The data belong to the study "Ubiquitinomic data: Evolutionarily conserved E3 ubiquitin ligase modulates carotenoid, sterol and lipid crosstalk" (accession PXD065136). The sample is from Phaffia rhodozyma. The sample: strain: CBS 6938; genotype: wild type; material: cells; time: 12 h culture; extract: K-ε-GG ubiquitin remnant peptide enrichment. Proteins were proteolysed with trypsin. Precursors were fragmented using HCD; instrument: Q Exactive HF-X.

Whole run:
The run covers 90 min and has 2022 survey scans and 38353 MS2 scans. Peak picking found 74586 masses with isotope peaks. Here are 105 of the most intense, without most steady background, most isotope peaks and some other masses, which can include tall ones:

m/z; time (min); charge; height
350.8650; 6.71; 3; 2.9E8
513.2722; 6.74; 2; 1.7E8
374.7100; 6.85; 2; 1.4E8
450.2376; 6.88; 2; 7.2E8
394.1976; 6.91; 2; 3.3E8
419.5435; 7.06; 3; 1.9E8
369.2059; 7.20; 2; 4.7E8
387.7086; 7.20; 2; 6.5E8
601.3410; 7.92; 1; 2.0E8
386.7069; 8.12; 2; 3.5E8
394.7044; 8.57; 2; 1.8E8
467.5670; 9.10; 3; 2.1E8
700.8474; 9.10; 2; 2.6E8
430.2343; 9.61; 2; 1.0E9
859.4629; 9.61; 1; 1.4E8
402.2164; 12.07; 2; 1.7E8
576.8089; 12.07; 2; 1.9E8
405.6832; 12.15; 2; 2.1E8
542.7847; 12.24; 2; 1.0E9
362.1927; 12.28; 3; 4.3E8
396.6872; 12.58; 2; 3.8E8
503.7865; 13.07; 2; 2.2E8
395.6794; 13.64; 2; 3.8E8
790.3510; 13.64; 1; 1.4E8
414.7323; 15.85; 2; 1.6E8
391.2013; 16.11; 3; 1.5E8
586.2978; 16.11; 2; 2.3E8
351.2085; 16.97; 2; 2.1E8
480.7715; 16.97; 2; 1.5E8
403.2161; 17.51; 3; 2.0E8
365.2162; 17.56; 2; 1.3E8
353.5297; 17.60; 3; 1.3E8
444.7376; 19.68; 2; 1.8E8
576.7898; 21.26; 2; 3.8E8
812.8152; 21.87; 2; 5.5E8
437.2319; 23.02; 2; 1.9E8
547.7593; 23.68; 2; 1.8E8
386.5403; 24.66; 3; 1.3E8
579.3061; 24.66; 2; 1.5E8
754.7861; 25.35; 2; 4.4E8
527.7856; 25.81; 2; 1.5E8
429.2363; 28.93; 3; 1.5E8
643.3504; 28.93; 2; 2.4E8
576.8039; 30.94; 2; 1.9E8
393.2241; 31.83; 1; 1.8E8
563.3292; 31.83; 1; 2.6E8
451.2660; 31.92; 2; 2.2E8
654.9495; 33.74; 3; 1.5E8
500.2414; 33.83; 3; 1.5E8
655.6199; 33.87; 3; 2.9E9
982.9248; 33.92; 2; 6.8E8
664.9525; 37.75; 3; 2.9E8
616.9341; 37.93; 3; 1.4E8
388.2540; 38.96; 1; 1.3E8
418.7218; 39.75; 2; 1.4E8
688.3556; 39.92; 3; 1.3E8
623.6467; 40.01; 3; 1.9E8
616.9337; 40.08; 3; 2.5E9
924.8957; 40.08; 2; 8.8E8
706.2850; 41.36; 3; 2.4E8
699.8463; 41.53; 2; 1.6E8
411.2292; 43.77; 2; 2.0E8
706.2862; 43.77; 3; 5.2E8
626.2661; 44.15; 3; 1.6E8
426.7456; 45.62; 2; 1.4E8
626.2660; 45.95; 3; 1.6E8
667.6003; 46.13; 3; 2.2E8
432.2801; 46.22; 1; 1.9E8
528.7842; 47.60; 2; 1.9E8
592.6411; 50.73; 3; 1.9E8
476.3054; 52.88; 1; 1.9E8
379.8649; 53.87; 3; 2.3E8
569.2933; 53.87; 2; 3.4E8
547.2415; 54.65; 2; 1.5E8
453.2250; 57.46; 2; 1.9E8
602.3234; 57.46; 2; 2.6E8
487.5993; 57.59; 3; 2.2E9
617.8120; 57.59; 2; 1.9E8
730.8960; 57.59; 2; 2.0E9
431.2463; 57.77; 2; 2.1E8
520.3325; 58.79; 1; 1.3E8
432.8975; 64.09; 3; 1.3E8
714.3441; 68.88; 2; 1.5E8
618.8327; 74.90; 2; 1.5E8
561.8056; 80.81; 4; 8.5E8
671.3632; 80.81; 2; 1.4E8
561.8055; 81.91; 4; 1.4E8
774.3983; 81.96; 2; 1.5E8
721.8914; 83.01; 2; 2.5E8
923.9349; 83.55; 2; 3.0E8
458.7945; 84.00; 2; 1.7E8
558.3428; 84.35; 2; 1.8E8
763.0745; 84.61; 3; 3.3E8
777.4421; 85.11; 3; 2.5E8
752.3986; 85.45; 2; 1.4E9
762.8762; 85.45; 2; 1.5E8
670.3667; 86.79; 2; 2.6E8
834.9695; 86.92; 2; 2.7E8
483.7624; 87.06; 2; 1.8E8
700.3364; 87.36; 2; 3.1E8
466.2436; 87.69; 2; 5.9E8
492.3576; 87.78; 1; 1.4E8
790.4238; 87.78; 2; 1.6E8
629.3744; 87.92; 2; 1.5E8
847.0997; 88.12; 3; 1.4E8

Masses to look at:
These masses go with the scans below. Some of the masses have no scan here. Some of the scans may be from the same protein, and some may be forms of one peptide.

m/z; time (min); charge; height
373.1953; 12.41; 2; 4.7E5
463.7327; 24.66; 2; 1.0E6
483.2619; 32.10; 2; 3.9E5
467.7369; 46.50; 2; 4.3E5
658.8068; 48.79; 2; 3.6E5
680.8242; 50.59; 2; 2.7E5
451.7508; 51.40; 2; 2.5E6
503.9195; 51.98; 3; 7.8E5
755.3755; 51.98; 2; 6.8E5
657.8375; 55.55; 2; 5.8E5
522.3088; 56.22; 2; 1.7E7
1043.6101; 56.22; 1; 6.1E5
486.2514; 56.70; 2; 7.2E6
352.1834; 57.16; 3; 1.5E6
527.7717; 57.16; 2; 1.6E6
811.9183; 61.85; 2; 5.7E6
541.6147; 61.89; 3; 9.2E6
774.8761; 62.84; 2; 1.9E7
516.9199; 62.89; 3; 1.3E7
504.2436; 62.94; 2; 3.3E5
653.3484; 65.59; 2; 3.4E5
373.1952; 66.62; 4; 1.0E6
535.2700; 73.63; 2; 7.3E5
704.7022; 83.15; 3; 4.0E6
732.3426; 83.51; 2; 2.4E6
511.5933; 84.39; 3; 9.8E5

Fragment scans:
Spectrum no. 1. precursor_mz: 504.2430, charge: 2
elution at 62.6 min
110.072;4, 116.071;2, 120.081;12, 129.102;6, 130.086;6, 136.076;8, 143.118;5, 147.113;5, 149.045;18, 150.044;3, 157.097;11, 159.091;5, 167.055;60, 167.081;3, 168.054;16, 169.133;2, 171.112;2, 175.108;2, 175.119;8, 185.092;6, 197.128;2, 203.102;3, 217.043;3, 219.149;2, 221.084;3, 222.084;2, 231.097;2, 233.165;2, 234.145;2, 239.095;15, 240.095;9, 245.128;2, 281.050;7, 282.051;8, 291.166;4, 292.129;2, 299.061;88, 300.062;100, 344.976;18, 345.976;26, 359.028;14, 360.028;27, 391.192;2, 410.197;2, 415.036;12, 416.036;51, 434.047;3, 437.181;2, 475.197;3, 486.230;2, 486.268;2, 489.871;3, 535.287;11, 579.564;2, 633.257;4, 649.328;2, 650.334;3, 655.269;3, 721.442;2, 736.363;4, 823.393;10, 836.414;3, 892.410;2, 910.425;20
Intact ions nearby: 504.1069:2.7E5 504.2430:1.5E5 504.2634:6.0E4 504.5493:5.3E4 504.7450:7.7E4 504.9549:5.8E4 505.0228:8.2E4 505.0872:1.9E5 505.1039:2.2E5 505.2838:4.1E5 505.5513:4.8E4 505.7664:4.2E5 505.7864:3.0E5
Marked peaks: 147.11 [y1], 234.15 [y2], 291.17 [y3], 535.29 [y5], 649.33 [y6], 736.36 [y7], 823.39 [y8], 910.43 [y9], 185.09 [b2], 129.10 [y1-H2O], 130.09 [y1-NH3], 892.41 [y9-H2O], 167.08 [b2-H2O], 157.10 [a2], 120.08 [Imm-F]
Matches:
1. PSSSNPFGSK, probability 90%

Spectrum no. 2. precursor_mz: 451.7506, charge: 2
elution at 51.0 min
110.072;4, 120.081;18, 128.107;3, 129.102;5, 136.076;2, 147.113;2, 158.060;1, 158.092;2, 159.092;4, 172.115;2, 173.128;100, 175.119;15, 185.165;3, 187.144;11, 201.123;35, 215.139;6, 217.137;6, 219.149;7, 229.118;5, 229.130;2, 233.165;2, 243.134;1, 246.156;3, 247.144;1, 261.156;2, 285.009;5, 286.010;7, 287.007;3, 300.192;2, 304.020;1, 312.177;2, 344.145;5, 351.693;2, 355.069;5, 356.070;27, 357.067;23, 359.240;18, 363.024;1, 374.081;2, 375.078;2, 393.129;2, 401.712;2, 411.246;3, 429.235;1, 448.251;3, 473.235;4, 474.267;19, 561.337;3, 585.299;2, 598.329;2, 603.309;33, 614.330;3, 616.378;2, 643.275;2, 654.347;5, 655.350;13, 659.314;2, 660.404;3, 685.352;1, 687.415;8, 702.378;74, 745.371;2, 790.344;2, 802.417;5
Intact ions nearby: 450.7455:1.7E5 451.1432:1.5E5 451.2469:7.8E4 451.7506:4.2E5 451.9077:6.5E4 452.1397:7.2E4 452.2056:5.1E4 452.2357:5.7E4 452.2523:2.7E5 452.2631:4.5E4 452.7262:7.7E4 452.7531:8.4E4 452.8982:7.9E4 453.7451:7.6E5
Marked peaks: 175.12 [y1], 246.16 [y2], 359.24 [y3], 474.27 [y4], 603.31 [y5], 702.38 [y6], 351.69 [y6++], 201.12 [b2], 300.19 [b3], 429.24 [b4], 158.09 [y1-NH3], 229.13 [y2-NH3], 585.30 [y5-H2O], 685.35 [y6-NH3], 173.13 [a2], 229.12 [VE internal], 344.15 [VED internal]
Matches:
1. SIVEDIAR, probability 99%

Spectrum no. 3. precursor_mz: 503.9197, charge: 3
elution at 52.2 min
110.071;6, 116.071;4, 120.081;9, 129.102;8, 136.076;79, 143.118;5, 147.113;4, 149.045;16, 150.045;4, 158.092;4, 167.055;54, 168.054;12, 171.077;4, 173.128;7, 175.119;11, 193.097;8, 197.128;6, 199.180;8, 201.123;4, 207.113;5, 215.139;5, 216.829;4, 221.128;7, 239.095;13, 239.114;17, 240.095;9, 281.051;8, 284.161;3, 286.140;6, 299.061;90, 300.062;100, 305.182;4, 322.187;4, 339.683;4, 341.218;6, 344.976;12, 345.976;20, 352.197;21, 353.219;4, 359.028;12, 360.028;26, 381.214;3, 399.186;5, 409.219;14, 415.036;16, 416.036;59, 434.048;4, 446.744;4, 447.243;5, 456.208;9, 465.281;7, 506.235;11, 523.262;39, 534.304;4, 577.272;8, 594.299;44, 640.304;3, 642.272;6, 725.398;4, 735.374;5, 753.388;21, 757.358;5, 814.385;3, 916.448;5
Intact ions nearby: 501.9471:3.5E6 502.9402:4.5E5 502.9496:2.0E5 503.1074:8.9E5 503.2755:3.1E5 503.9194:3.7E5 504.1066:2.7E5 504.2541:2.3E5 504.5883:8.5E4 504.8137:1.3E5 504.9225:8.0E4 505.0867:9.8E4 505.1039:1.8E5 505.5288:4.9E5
Marked peaks: 175.12 [y1], 322.19 [y2], 409.22 [y3], 523.26 [y4], 594.30 [y5], 757.36 [y6], 814.39 [y7], 239.11 [b2], 352.20 [b3], 465.28 [b4], 753.39 [b8], 916.45 [b9], 158.09 [y1-NH3], 506.24 [y4-NH3], 577.27 [y5-NH3], 399.19 [y7-NH3++], 534.30 [b5-H2O], 339.68 [b7-H2O++], 735.37 [b8-H2O], 725.40 [a8], 110.07 [Imm-H], 120.08 [Imm-F], 136.08 [Imm-Y]
Matches:
1. THILSSGGYANSFR, probability 99%

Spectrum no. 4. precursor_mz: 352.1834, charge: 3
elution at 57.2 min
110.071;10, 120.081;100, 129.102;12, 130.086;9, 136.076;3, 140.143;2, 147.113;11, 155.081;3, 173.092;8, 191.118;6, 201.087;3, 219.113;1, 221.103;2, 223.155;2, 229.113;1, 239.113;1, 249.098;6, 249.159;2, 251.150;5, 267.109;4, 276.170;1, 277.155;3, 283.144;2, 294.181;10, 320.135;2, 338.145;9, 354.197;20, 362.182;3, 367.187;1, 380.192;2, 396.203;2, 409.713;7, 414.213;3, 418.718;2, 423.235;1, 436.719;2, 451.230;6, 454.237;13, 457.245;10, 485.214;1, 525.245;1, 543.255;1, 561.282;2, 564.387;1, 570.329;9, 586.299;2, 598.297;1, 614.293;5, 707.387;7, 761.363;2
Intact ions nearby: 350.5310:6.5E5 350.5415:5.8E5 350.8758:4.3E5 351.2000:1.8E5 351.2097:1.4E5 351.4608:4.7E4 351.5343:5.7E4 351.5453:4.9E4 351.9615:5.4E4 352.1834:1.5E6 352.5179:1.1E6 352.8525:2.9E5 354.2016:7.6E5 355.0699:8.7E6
Marked peaks: 147.11 [y1], 294.18 [y2], 457.25 [y3], 570.33 [y4], 707.39 [y5], 354.20 [y5++], 418.72 [y6++], 454.24 [y7++], 219.11 [b2], 485.21 [b4], 598.30 [b5], 761.36 [b6], 129.10 [y1-H2O], 130.09 [y1-NH3], 276.17 [y2-H2O], 277.16 [y2-NH3], 409.71 [y6-H2O++], 191.12 [a2], 173.09 [AE-CO internal], 201.09 [AE internal], 223.16 [HL-CO internal], 239.11 [EH-CO internal], 249.10 [EH-H2O internal], 251.15 [HL internal], 267.11 [EH internal], 320.14 [AEH-H2O internal], 338.15 [AEH internal], 362.18 [EHL-H2O internal], 380.19 [EHL internal], 414.21 [HLY internal], 451.23 [AEHL internal], 543.26 [EHLY internal], 561.28 [HLYF internal], 110.07 [Imm-H], 120.08 [Imm-F], 136.08 [Imm-Y]
Matches:
1. FAEHLYFK, probability 99%

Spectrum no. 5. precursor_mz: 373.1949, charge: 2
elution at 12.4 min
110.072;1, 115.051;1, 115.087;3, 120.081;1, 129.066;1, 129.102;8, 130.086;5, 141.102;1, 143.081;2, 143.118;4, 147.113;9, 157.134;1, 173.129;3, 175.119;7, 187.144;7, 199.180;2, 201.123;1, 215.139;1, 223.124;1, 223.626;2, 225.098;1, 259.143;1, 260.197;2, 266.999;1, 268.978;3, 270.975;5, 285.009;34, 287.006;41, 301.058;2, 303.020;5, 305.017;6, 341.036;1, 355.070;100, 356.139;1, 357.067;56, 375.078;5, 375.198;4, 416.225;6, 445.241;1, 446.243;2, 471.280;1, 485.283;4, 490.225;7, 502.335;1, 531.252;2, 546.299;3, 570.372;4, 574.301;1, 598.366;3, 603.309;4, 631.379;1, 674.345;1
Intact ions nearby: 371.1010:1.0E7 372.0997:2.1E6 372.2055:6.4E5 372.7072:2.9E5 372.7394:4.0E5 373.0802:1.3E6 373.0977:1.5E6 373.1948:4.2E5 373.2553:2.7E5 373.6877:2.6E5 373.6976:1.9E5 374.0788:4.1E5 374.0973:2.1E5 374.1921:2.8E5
Marked peaks: 175.12 [y1], 375.20 [y3], 490.23 [y4], 603.31 [y5], 674.35 [y6], 143.08 [b2], 115.09 [a2]
Matches:
1. AAIDAER, probability 80%

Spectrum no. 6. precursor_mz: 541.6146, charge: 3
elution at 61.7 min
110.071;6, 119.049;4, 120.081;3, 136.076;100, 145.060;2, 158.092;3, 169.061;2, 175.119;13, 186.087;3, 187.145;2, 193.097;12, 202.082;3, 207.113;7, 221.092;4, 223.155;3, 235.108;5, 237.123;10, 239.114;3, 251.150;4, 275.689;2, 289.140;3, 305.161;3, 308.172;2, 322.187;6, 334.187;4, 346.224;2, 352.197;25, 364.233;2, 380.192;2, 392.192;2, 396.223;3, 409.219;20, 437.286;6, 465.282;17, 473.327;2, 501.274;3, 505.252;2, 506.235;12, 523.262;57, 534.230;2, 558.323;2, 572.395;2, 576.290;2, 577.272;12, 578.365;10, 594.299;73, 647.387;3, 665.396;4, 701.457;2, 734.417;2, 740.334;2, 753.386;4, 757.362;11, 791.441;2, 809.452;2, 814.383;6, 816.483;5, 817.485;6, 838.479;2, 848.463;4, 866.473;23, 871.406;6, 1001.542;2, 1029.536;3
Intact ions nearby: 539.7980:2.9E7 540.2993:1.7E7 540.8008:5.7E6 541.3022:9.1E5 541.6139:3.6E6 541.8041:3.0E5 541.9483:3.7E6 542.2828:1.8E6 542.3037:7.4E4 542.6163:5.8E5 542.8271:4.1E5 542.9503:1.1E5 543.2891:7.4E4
Against scan 3, this peptide measures about 113.08 Da heavier. The peaks in common include scan 3's y1, y2, y3, y4, y5, y6 and y7. Shifted by that mass: scan 3's b2 to 352.20 (b3 here), b3 to 465.28 (b4 here), b4 to 578.37 (b5 here), b8 to 866.47 (b9 here), b9 to 1029.54 (b10 here).
Marked peaks: 175.12 [y1], 322.19 [y2], 409.22 [y3], 523.26 [y4], 594.30 [y5], 757.36 [y6], 814.38 [y7], 871.41 [y8], 352.20 [b3], 465.28 [b4], 578.37 [b5], 665.40 [b6], 809.45 [b8], 866.47 [b9], 1029.54 [b10], 158.09 [y1-NH3], 305.16 [y2-NH3], 392.19 [y3-NH3], 505.25 [y4-H2O], 506.24 [y4-NH3], 576.29 [y5-H2O], 577.27 [y5-NH3], 289.14 [y5-NH3++], 740.33 [y6-NH3], 334.19 [b3-H2O], 647.39 [b6-H2O], 734.42 [b7-H2O], 791.44 [b8-H2O], 396.22 [b8-H2O++], 848.46 [b9-H2O], 187.15 [a2], 437.29 [a4], 838.48 [a9], 1001.54 [a10], 145.06 [SG internal], 186.09 [AN internal], 193.10 [GY-CO internal], 202.08 [NS internal], 207.11 [YA-CO internal], 221.09 [GY internal], 223.16 [HI-CO internal], 235.11 [YA internal], 239.11 [TH internal], 251.15 [HI internal], 364.23 [HIL internal], 110.07 [Imm-H], 120.08 [Imm-F], 136.08 [Imm-Y]
Matches:
1. LTHILSSGGYANSFR, probability 99%

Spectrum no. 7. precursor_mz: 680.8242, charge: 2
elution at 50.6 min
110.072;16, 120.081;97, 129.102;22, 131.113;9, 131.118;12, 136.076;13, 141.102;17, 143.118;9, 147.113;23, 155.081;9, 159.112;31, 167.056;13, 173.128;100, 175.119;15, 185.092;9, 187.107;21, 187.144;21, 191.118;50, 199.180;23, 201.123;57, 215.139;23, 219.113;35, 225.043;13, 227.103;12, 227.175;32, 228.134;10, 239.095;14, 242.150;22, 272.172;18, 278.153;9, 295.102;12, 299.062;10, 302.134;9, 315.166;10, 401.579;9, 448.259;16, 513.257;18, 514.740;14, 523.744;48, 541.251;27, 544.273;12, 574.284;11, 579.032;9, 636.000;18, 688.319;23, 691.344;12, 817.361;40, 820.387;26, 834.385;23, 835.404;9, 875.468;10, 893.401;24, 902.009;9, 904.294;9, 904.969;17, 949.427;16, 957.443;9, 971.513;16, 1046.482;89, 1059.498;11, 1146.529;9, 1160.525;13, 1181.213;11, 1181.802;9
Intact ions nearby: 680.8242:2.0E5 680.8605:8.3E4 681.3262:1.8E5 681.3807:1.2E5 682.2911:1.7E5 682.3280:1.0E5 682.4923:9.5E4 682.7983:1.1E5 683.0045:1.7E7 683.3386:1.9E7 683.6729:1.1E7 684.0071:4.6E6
Marked peaks: 147.11 [y1], 278.15 [y2], 448.26 [y4], 691.34 [y6], 820.39 [y7], 949.43 [y8], 1046.48 [y9], 523.74 [y9++], 1160.53 [y10], 201.12 [b2], 315.17 [b3], 129.10 [y1-H2O], 514.74 [y9-H2O++], 173.13 [a2]
Matches:
1. SLNPEEQDGLMK, probability 99%

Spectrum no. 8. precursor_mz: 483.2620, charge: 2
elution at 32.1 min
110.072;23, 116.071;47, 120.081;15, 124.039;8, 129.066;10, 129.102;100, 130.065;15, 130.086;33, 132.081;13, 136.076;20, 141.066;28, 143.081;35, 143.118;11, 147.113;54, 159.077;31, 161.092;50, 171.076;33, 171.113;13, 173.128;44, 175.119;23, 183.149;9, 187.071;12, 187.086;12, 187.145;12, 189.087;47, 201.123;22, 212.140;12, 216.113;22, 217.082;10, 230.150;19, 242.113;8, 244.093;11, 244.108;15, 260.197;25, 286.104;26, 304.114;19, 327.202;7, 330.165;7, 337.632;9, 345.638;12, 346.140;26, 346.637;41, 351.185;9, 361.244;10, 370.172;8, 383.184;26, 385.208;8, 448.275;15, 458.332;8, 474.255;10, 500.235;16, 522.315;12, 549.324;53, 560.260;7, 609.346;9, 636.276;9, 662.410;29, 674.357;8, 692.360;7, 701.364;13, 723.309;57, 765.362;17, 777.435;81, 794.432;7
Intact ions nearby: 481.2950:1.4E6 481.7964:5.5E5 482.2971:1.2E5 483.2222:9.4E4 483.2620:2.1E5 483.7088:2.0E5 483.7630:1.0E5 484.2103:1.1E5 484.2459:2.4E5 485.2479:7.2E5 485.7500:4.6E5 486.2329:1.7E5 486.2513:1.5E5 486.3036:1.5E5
Marked peaks: 147.11 [y1], 260.20 [y2], 361.24 [y3], 448.28 [y4], 549.32 [y5], 662.41 [y6], 777.44 [y7], 189.09 [b2], 304.11 [b3], 129.10 [y1-H2O], 130.09 [y1-NH3], 171.08 [b2-H2O], 286.10 [b3-H2O], 500.24 [b5-H2O], 161.09 [a2], 474.26 [p-H2O++], 330.17 [TDI internal]
Matches:
1. STDITSTIK, probability 99%

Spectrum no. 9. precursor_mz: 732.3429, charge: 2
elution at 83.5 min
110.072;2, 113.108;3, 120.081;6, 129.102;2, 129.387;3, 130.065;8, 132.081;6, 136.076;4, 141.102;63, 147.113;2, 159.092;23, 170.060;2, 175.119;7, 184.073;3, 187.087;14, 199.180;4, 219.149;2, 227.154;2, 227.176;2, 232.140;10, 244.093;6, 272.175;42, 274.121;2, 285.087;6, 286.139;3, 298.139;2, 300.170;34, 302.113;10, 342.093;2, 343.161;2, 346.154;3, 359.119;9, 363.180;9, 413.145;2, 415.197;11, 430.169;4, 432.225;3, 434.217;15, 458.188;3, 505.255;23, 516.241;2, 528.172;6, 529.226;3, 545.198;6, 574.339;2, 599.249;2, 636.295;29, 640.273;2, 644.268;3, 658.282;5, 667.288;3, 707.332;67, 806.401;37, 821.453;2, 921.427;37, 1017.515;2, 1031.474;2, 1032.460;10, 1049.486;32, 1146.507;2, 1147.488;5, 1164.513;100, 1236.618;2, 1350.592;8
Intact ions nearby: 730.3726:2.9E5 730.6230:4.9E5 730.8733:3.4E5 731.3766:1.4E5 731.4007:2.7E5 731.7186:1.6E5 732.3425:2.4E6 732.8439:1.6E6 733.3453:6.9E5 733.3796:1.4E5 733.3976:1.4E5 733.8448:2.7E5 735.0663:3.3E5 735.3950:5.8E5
Marked peaks: 175.12 [y1], 232.14 [y2], 363.18 [y3], 434.22 [y4], 505.26 [y5], 636.30 [y6], 707.33 [y7], 806.40 [y8], 921.43 [y9], 1049.49 [y10], 1164.51 [y11], 1350.59 [y12], 300.17 [b2], 415.20 [b3], 658.28 [b5], 346.15 [y3-NH3], 1031.47 [y10-H2O], 1032.46 [y10-NH3], 516.24 [y10-H2O++], 1146.51 [y11-H2O], 1147.49 [y11-NH3], 667.29 [y12-NH3++], 640.27 [b5-H2O], 272.18 [a2], 244.09 [DQ internal], 274.12 [AMA internal], 286.14 [DVA internal], 302.11 [WD internal], 343.16 [QDV internal], 359.12 [DQD internal], 430.17 [WDQ internal], 458.19 [DQDV internal], 545.20 [WDQD internal], 159.09 [Imm-W]
Matches:
1. IWDQDVAMAAMGR, probability 99%

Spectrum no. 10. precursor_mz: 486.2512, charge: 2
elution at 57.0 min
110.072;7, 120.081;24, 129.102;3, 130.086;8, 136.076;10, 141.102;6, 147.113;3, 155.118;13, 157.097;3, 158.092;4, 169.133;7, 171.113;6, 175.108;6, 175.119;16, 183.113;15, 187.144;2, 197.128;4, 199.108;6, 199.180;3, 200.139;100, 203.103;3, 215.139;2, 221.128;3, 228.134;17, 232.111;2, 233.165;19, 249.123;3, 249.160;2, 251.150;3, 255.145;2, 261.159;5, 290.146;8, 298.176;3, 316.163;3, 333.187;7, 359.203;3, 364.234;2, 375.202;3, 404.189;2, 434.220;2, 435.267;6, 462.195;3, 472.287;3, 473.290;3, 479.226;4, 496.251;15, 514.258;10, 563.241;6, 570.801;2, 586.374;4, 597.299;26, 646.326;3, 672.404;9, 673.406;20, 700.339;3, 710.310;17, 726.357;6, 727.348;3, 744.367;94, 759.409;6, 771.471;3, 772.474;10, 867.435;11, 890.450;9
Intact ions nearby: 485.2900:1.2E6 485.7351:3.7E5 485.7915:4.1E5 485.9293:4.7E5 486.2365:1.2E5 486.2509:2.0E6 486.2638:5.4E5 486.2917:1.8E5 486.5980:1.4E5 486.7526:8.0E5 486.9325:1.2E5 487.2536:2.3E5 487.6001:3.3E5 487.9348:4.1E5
Marked peaks: 175.12 [y1], 333.19 [y3], 496.25 [y4], 597.30 [y5], 744.37 [y6], 228.13 [b2], 375.20 [b3], 158.09 [y1-NH3], 316.16 [y3-NH3], 479.23 [y4-NH3], 290.15 [y5-H2O++], 726.36 [y6-H2O], 200.14 [a2], 221.13 [FT-CO internal], 233.17 [IF-CO internal], 249.12 [FT internal], 261.16 [IF internal], 120.08 [Imm-F], 136.08 [Imm-Y]
Matches:
1. NIFTYGTR, probability 99%
Further peaks fit a co-eluting peptide: TPVSLLSPR/2 at m/z 485.29, with 199.11 [b2], 298.18 [b3], 359.20 [y3], 472.29 [y4], 672.40 [y6], 771.47 [y7]

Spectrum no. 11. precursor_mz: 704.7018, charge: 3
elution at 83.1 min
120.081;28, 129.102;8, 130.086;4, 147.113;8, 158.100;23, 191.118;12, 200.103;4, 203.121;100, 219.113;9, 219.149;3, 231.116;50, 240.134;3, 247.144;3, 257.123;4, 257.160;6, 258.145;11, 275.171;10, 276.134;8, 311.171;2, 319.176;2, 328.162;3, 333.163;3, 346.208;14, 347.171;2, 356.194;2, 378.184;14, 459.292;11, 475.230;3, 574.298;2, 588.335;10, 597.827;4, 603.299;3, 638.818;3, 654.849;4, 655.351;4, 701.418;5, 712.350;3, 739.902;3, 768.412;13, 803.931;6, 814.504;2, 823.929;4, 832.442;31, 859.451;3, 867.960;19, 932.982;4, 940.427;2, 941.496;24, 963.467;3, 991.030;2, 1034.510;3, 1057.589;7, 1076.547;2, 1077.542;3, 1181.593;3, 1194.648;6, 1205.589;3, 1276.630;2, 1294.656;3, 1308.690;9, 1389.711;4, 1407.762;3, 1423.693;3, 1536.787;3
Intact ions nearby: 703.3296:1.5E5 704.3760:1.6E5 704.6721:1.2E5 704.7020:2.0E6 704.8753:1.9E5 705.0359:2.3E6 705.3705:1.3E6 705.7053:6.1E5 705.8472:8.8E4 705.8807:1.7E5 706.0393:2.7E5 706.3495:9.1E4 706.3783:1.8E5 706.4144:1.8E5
Marked peaks: 147.11 [y1], 275.17 [y2], 346.21 [y3], 459.29 [y4], 588.34 [y5], 701.42 [y6], 814.50 [y7], 1057.59 [y9], 1194.65 [y10], 597.83 [y10++], 1308.69 [y11], 654.85 [y11++], 1407.76 [y12], 739.90 [y13++], 768.41 [y14++], 803.93 [y15++], 832.44 [y16++], 867.96 [y17++], 941.50 [y18++], 991.03 [y19++], 231.12 [b2], 378.18 [b3], 129.10 [y1-H2O], 130.09 [y1-NH3], 257.16 [y2-H2O], 258.15 [y2-NH3], 823.93 [y16-NH3++], 859.45 [y17-NH3++], 932.98 [y18-NH3++], 203.12 [a2], 191.12 [FA-CO internal], 200.10 [AQ internal], 219.11 [FA internal], 219.15 [VF-CO internal], 247.14 [VF internal], 257.12 [AGAG internal], 276.13 [FAG internal], 347.17 [FAGA internal], 120.08 [Imm-F], 655.35 [y11++ M+1]
Matches:
1. MVFAGAGAVNHDQLIELAQK, probability 99%

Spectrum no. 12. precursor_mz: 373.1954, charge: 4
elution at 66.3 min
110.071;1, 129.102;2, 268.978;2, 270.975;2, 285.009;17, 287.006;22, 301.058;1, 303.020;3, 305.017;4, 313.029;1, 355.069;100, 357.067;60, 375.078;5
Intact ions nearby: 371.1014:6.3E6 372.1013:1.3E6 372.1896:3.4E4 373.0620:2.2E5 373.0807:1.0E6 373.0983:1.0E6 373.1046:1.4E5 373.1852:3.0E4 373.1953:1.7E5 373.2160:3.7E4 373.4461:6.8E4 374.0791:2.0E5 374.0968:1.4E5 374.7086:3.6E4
Marked peaks: 129.10 [y1-H2O], 110.07 [Imm-H]
Matches:
1. AGVAHFAEHLYFK, probability 60%

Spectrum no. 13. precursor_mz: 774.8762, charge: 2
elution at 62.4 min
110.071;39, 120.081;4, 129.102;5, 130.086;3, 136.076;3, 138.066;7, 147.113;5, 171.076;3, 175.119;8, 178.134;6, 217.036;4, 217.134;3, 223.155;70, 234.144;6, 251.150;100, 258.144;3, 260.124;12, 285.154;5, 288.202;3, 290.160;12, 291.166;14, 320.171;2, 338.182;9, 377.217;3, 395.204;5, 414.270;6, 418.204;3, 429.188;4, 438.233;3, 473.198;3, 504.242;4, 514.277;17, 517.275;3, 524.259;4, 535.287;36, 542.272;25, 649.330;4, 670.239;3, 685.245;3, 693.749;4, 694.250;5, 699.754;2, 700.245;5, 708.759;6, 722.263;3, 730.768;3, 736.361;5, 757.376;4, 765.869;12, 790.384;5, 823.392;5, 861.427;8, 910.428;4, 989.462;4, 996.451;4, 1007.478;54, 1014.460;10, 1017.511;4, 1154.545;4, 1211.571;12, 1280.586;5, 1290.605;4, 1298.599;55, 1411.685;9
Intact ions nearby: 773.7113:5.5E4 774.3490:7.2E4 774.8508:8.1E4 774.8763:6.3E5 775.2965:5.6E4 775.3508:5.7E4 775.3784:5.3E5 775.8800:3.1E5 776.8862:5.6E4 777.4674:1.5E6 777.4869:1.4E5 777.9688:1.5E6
Against scan 1, this peptide measures about 541.27 Da heavier. Shared peaks include that scan's y1, y2, y3, y5, y6, y7, y8 and y9.
Marked peaks: 147.11 [y1], 234.14 [y2], 291.17 [y3], 438.23 [y4], 535.29 [y5], 649.33 [y6], 736.36 [y7], 823.39 [y8], 910.43 [y9], 1007.48 [y10], 504.24 [y10++], 1154.55 [y11], 1211.57 [y12], 1298.60 [y13], 1411.69 [y14], 251.15 [b2], 338.18 [b3], 395.20 [b4], 542.27 [b5], 1014.46 [b10], 129.10 [y1-H2O], 130.09 [y1-NH3], 517.28 [y5-H2O], 989.46 [y10-H2O], 1280.59 [y13-H2O], 320.17 [b3-H2O], 524.26 [b5-H2O], 996.45 [b10-H2O], 223.16 [a2], 514.28 [a5], 765.87 [p-H2O++], 258.14 [LSG internal], 473.20 [PSSSN internal], 110.07 [Imm-H], 120.08 [Imm-F]
Matches:
1. HLSGFPSSSNPFGSK, probability 99%

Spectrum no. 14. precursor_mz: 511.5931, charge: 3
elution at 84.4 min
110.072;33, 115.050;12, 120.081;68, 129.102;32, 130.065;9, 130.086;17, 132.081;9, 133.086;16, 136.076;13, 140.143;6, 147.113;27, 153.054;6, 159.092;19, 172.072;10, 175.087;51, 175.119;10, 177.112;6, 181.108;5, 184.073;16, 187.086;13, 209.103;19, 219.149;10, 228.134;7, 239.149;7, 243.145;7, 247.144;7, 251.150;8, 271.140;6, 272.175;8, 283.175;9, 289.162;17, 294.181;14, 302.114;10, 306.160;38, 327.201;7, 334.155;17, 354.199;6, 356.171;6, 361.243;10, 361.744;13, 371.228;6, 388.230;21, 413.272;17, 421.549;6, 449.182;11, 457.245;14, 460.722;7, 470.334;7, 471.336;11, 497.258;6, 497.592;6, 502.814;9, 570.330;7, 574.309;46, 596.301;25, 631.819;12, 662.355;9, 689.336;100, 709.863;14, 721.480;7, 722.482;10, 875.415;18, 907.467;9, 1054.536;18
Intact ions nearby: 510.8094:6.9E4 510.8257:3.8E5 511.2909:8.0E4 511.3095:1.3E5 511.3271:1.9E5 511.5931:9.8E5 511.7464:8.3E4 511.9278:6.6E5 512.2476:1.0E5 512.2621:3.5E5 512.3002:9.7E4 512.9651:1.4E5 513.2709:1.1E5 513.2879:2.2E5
Relative to scan 4, this peptide measures about 478.23 Da heavier. Shared peaks include scan 4's y1, y2, y3, y4 and y5++.
Marked peaks: 147.11 [y1], 294.18 [y2], 457.25 [y3], 570.33 [y4], 354.20 [y5++], 907.47 [y7], 1054.54 [y8], 596.30 [y9++], 631.82 [y10++], 421.55 [y10+++], 709.86 [y12++], 115.05 [b1], 172.07 [b2], 271.14 [b3], 129.10 [y1-H2O], 130.09 [y1-NH3], 243.15 [a3], 228.13 [GVA internal], 356.17 [AHF internal], 110.07 [Imm-H], 120.08 [Imm-F], 136.08 [Imm-Y]
Matches:
1. (+43.01)-AGVAHFAEHLYFK, probability 85%

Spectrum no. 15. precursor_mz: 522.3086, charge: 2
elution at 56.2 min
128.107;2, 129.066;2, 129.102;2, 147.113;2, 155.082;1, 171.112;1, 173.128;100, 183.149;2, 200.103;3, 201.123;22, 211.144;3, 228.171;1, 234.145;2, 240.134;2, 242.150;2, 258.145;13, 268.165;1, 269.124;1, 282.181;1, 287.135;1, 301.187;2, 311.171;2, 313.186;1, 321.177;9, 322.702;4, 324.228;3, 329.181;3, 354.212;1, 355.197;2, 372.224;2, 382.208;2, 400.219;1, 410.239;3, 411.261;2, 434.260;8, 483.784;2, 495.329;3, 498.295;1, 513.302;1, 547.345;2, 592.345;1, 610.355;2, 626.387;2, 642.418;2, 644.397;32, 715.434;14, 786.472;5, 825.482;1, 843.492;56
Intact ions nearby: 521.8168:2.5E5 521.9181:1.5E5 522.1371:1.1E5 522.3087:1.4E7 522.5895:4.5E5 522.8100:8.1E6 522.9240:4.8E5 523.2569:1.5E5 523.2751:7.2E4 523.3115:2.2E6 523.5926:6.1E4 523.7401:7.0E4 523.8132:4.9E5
Marked peaks: 147.11 [y1], 234.15 [y2], 321.18 [y3], 434.26 [y4], 547.35 [y5], 644.40 [y6], 322.70 [y6++], 715.43 [y7], 786.47 [y8], 843.49 [y9], 201.12 [b2], 258.15 [b3], 329.18 [b4], 400.22 [b5], 610.36 [b7], 129.10 [y1-H2O], 626.39 [y6-H2O], 825.48 [y9-H2O], 240.13 [b3-H2O], 311.17 [b4-H2O], 382.21 [b5-H2O], 592.35 [b7-H2O], 173.13 [a2], 301.19 [a4], 372.22 [a5], 513.30 [p-H2O++], 129.07 [GA internal], 171.11 [LG internal], 183.15 [PL-CO internal], 200.10 [GAA internal], 211.14 [PL internal], 242.15 [LGA internal], 282.18 [APL internal], 313.19 [LGAA internal], 324.23 [PLL internal], 411.26 [PLLS internal], 498.30 [PLLSS internal]
Matches:
1. SLGAAPLLSSK, probability 99%

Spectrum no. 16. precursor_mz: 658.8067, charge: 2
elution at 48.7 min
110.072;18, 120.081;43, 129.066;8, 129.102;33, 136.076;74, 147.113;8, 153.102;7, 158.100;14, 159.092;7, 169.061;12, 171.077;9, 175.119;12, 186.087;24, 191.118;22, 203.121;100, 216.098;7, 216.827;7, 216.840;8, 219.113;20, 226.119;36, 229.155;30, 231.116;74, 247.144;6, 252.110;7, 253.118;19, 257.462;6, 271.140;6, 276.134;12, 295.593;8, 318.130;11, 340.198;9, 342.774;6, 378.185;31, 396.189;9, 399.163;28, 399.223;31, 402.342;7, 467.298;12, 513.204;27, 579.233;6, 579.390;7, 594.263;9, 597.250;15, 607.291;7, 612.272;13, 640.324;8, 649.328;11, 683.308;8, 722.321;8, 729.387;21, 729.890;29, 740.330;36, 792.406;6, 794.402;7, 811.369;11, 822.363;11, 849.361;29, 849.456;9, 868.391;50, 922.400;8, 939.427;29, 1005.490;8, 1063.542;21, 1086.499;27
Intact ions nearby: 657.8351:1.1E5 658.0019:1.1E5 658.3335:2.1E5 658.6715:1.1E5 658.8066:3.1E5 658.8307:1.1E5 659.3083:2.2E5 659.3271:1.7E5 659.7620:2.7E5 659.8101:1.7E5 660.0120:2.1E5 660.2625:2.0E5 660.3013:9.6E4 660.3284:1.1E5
Against scan 11, the neutral mass is about 795.48 Da lighter. The peaks in common include that scan's b2 and b3. Shifted by that mass: scan 11's y10 to 399.16 (y3 here), y11 to 513.20 (y4 here), y12 to 612.27 (y5 here).
Marked peaks: 399.16 [y3], 513.20 [y4], 612.27 [y5], 683.31 [y6], 740.33 [y7], 811.37 [y8], 868.39 [y9], 939.43 [y10], 1086.50 [y11], 231.12 [b2], 378.19 [b3], 129.07 [y1-H2O], 594.26 [y5-H2O], 722.32 [y7-H2O], 922.40 [y10-NH3], 203.12 [a2], 186.09 [GAG internal], 191.12 [FA-CO internal], 219.11 [FA internal], 247.14 [VF internal], 252.11 [NH internal], 276.13 [FAG internal], 110.07 [Imm-H], 120.08 [Imm-F]
Matches:
1. MVFAGAGAVNHDQ, probability 99%

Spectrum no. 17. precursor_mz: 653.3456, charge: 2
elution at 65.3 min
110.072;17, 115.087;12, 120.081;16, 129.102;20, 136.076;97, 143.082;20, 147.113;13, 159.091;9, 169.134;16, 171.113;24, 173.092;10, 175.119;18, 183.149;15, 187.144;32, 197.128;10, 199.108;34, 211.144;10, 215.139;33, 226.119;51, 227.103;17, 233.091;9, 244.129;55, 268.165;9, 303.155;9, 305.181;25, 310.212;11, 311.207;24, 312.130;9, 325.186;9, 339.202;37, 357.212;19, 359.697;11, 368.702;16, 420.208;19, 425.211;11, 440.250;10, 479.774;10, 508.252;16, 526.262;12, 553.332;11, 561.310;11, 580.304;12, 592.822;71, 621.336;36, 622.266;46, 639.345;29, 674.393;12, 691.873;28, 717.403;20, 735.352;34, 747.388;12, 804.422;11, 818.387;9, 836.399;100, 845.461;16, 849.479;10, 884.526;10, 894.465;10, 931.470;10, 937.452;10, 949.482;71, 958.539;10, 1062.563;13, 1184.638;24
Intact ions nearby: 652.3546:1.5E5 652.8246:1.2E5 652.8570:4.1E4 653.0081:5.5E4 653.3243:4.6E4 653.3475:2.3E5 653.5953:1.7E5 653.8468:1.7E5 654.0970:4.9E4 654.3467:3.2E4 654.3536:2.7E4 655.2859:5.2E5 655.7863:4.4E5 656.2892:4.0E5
Marked peaks: 147.11 [y1], 305.18 [y3], 420.21 [y4], 622.27 [y6], 735.35 [y7], 836.40 [y8], 949.48 [y9], 1062.56 [y10], 143.08 [b2], 244.13 [b3], 357.21 [b4], 129.10 [y1-H2O], 818.39 [y8-H2O], 931.47 [y9-H2O], 226.12 [b3-H2O], 339.20 [b4-H2O], 553.33 [b6-H2O], 115.09 [a2]
Matches:
1. AATLLTLSDDGTK, probability 99%

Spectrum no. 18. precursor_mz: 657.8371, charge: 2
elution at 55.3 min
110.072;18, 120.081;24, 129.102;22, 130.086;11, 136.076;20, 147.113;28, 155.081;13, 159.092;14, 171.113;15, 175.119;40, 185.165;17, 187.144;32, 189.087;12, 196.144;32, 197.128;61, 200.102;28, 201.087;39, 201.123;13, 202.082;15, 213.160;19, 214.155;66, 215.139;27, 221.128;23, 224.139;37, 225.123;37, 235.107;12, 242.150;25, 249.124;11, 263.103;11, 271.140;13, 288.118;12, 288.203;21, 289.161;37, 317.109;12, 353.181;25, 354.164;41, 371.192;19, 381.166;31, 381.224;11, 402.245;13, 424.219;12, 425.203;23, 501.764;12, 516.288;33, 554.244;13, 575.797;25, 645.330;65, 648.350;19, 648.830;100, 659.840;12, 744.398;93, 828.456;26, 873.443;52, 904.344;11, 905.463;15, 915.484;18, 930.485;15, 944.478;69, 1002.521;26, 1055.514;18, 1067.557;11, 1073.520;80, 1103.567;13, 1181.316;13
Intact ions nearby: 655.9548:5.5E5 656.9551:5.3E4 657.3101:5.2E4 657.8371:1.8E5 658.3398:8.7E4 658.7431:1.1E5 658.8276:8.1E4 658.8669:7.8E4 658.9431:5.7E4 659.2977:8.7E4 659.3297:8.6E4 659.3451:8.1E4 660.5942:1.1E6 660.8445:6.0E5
Marked peaks: 175.12 [y1], 289.16 [y3], 402.25 [y4], 516.29 [y5], 645.33 [y6], 744.40 [y7], 873.44 [y8], 944.48 [y9], 1073.52 [y10], 242.15 [b2], 371.19 [b3], 1055.51 [y10-H2O], 224.14 [b2-H2O], 225.12 [b2-NH3], 353.18 [b3-H2O], 354.16 [b3-NH3], 424.22 [b4-H2O], 425.20 [b4-NH3], 554.24 [b5-NH3], 214.16 [a2], 648.83 [p-H2O++], 171.11 [IG internal], 201.09 [EA internal]
Matches:
1. QLEAEVENIGGR, probability 99%

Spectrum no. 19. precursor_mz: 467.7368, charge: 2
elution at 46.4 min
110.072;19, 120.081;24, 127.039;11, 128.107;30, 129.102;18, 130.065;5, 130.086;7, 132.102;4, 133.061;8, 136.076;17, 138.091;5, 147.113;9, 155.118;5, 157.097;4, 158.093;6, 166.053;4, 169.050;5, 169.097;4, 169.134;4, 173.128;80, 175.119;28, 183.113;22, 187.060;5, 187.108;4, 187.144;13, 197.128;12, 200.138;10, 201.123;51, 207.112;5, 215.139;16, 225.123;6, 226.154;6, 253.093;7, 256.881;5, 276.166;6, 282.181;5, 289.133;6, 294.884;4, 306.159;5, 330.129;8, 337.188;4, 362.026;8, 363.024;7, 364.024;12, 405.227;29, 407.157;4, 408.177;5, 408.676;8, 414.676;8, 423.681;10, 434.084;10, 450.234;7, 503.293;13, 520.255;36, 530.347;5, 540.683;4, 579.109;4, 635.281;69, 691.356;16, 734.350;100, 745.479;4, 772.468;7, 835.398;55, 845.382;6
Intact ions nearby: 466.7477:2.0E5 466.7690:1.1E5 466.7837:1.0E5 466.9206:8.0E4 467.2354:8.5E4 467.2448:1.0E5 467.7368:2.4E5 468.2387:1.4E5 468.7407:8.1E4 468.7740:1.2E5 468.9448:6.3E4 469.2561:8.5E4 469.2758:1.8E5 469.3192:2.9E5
Marked peaks: 175.12 [y1], 306.16 [y2], 405.23 [y3], 520.26 [y4], 635.28 [y5], 734.35 [y6], 835.40 [y7], 201.12 [b2], 158.09 [y1-NH3], 289.13 [y2-NH3], 183.11 [b2-H2O], 282.18 [b3-H2O], 173.13 [a2], 330.13 [VDD internal]
Matches:
1. VTVDDVMR, probability 99%

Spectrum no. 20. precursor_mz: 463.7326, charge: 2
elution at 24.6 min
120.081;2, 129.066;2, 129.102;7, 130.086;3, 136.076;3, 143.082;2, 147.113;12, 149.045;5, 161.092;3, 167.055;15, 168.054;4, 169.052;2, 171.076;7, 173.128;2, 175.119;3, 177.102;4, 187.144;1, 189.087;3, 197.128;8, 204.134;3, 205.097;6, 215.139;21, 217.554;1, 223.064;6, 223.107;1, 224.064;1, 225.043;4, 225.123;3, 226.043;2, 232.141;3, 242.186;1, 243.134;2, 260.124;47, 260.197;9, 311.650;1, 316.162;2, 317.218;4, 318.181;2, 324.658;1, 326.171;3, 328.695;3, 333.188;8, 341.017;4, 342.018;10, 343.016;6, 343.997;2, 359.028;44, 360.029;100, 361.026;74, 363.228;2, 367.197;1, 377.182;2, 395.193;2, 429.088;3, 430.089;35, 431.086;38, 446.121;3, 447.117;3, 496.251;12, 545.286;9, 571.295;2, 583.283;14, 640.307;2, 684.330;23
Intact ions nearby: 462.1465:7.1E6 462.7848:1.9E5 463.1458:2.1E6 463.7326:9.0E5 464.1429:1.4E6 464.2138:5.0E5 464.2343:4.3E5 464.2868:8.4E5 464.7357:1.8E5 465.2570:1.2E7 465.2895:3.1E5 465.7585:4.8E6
Marked peaks: 175.12 [y1], 232.14 [y2], 333.19 [y3], 496.25 [y4], 583.28 [y5], 684.33 [y6], 243.13 [b2], 316.16 [y3-NH3], 225.12 [b2-H2O], 326.17 [b3-H2O], 215.14 [a2], 136.08 [Imm-Y]
Matches:
1. EITSYTGR, probability 99%

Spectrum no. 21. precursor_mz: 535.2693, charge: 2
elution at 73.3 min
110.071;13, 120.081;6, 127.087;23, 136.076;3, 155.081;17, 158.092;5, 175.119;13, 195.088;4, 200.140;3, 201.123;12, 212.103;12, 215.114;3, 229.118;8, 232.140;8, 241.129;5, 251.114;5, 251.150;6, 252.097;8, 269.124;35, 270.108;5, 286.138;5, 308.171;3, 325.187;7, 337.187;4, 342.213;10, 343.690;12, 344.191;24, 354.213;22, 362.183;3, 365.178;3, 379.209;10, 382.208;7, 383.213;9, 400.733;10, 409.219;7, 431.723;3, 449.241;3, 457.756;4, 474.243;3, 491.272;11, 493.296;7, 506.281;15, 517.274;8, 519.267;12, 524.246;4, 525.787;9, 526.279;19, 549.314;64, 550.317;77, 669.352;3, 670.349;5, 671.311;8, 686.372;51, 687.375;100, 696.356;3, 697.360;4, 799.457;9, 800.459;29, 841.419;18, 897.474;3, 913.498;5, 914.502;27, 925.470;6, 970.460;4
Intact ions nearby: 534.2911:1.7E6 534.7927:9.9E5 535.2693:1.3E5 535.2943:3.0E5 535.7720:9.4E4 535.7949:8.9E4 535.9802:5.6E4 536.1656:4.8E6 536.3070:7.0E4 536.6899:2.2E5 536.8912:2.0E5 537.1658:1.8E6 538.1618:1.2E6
Marked peaks: 175.12 [y1], 409.22 [y3], 524.25 [y4], 671.31 [y5], 841.42 [y7], 970.46 [y8], 229.12 [b2], 286.14 [b3], 158.09 [y1-NH3], 201.12 [a2], 120.08 [Imm-F], 136.08 [Imm-Y]
Matches:
1. VEGLFDYAR, probability 90%

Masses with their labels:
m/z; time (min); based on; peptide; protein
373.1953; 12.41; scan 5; AAIDAER (uncertain); mitochondrial processing peptidase (A0A0F7SIP6), if the peptide is right
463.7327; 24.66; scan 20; EITSYTGR; mitochondrial processing peptidase (A0A0F7SIP6)
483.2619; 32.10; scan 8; STDITSTIK; Actin-related protein 2/3 complex subunit 5 (A0A0F7ST66)
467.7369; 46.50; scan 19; VTVDDVMR; mitochondrial processing peptidase (A0A0F7SIP6)
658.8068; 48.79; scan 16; MVFAGAGAVNHDQ; mitochondrial processing peptidase (A0A0F7SIP6)
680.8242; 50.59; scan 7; SLNPEEQDGLMK; Actin-related protein 2/3 complex subunit 5 (A0A0F7ST66)
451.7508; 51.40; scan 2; SIVEDIAR; mitochondrial processing peptidase (A0A0F7SIP6)
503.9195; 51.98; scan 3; THILSSGGYANSFR; mitochondrial processing peptidase (A0A0F7SIP6)
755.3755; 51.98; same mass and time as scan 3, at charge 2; THILSSGGYANSFR; mitochondrial processing peptidase (A0A0F7SIP6)
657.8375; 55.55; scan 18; QLEAEVENIGGR; mitochondrial processing peptidase (A0A0F7SIP6)
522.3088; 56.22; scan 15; SLGAAPLLSSK; mitochondrial processing peptidase (A0A0F7SIP6)
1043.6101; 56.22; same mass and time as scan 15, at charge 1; SLGAAPLLSSK; mitochondrial processing peptidase (A0A0F7SIP6)
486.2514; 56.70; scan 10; NIFTYGTR; mitochondrial processing peptidase (A0A0F7SIP6)
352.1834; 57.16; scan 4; FAEHLYFK; mitochondrial processing peptidase (A0A0F7SIP6)
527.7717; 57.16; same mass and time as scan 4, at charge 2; FAEHLYFK; mitochondrial processing peptidase (A0A0F7SIP6)
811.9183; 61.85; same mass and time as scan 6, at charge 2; LTHILSSGGYANSFR; mitochondrial processing peptidase (A0A0F7SIP6)
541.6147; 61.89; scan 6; LTHILSSGGYANSFR; mitochondrial processing peptidase (A0A0F7SIP6)
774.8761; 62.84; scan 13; HLSGFPSSSNPFGSK; mitochondrial processing peptidase (A0A0F7SIP6)
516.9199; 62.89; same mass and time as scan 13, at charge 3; HLSGFPSSSNPFGSK; mitochondrial processing peptidase (A0A0F7SIP6)
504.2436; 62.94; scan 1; PSSSNPFGSK; mitochondrial processing peptidase (A0A0F7SIP6)
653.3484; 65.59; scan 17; AATLLTLSDDGTK; mitochondrial processing peptidase (A0A0F7SIP6)
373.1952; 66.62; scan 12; AGVAHFAEHLYFK (uncertain); mitochondrial processing peptidase (A0A0F7SIP6), if the peptide is right
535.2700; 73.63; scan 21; VEGLFDYAR; mitochondrial processing peptidase (A0A0F7SIP6)
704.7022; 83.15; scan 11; MVFAGAGAVNHDQLIELAQK; mitochondrial processing peptidase (A0A0F7SIP6)
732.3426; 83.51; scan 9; IWDQDVAMAAMGR; mitochondrial processing peptidase (A0A0F7SIP6)
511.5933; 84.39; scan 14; (+43.01)-AGVAHFAEHLYFK; mitochondrial processing peptidase (A0A0F7SIP6)

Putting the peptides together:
- Scans 1, 2, 3, 4, 6, 9, 10, 11, 13, 14, 15, 16, 17, 18, 19, 20 and 21: 17 peptides of mitochondrial processing peptidase (A0A0F7SIP6, Phaffia rhodozyma). These scans cover residues 68-80, 89-100, 108-115, 210-244, 298-323, 379-407, 420-427 and 433-454 of its 464 residues. Scans 5 and 12 may belong here too.
- Scans 7 and 8: 2 peptides of Actin-related protein 2/3 complex subunit 5 (A0A0F7ST66, Phaffia rhodozyma). These scans cover residues 92-112 of its 157 residues.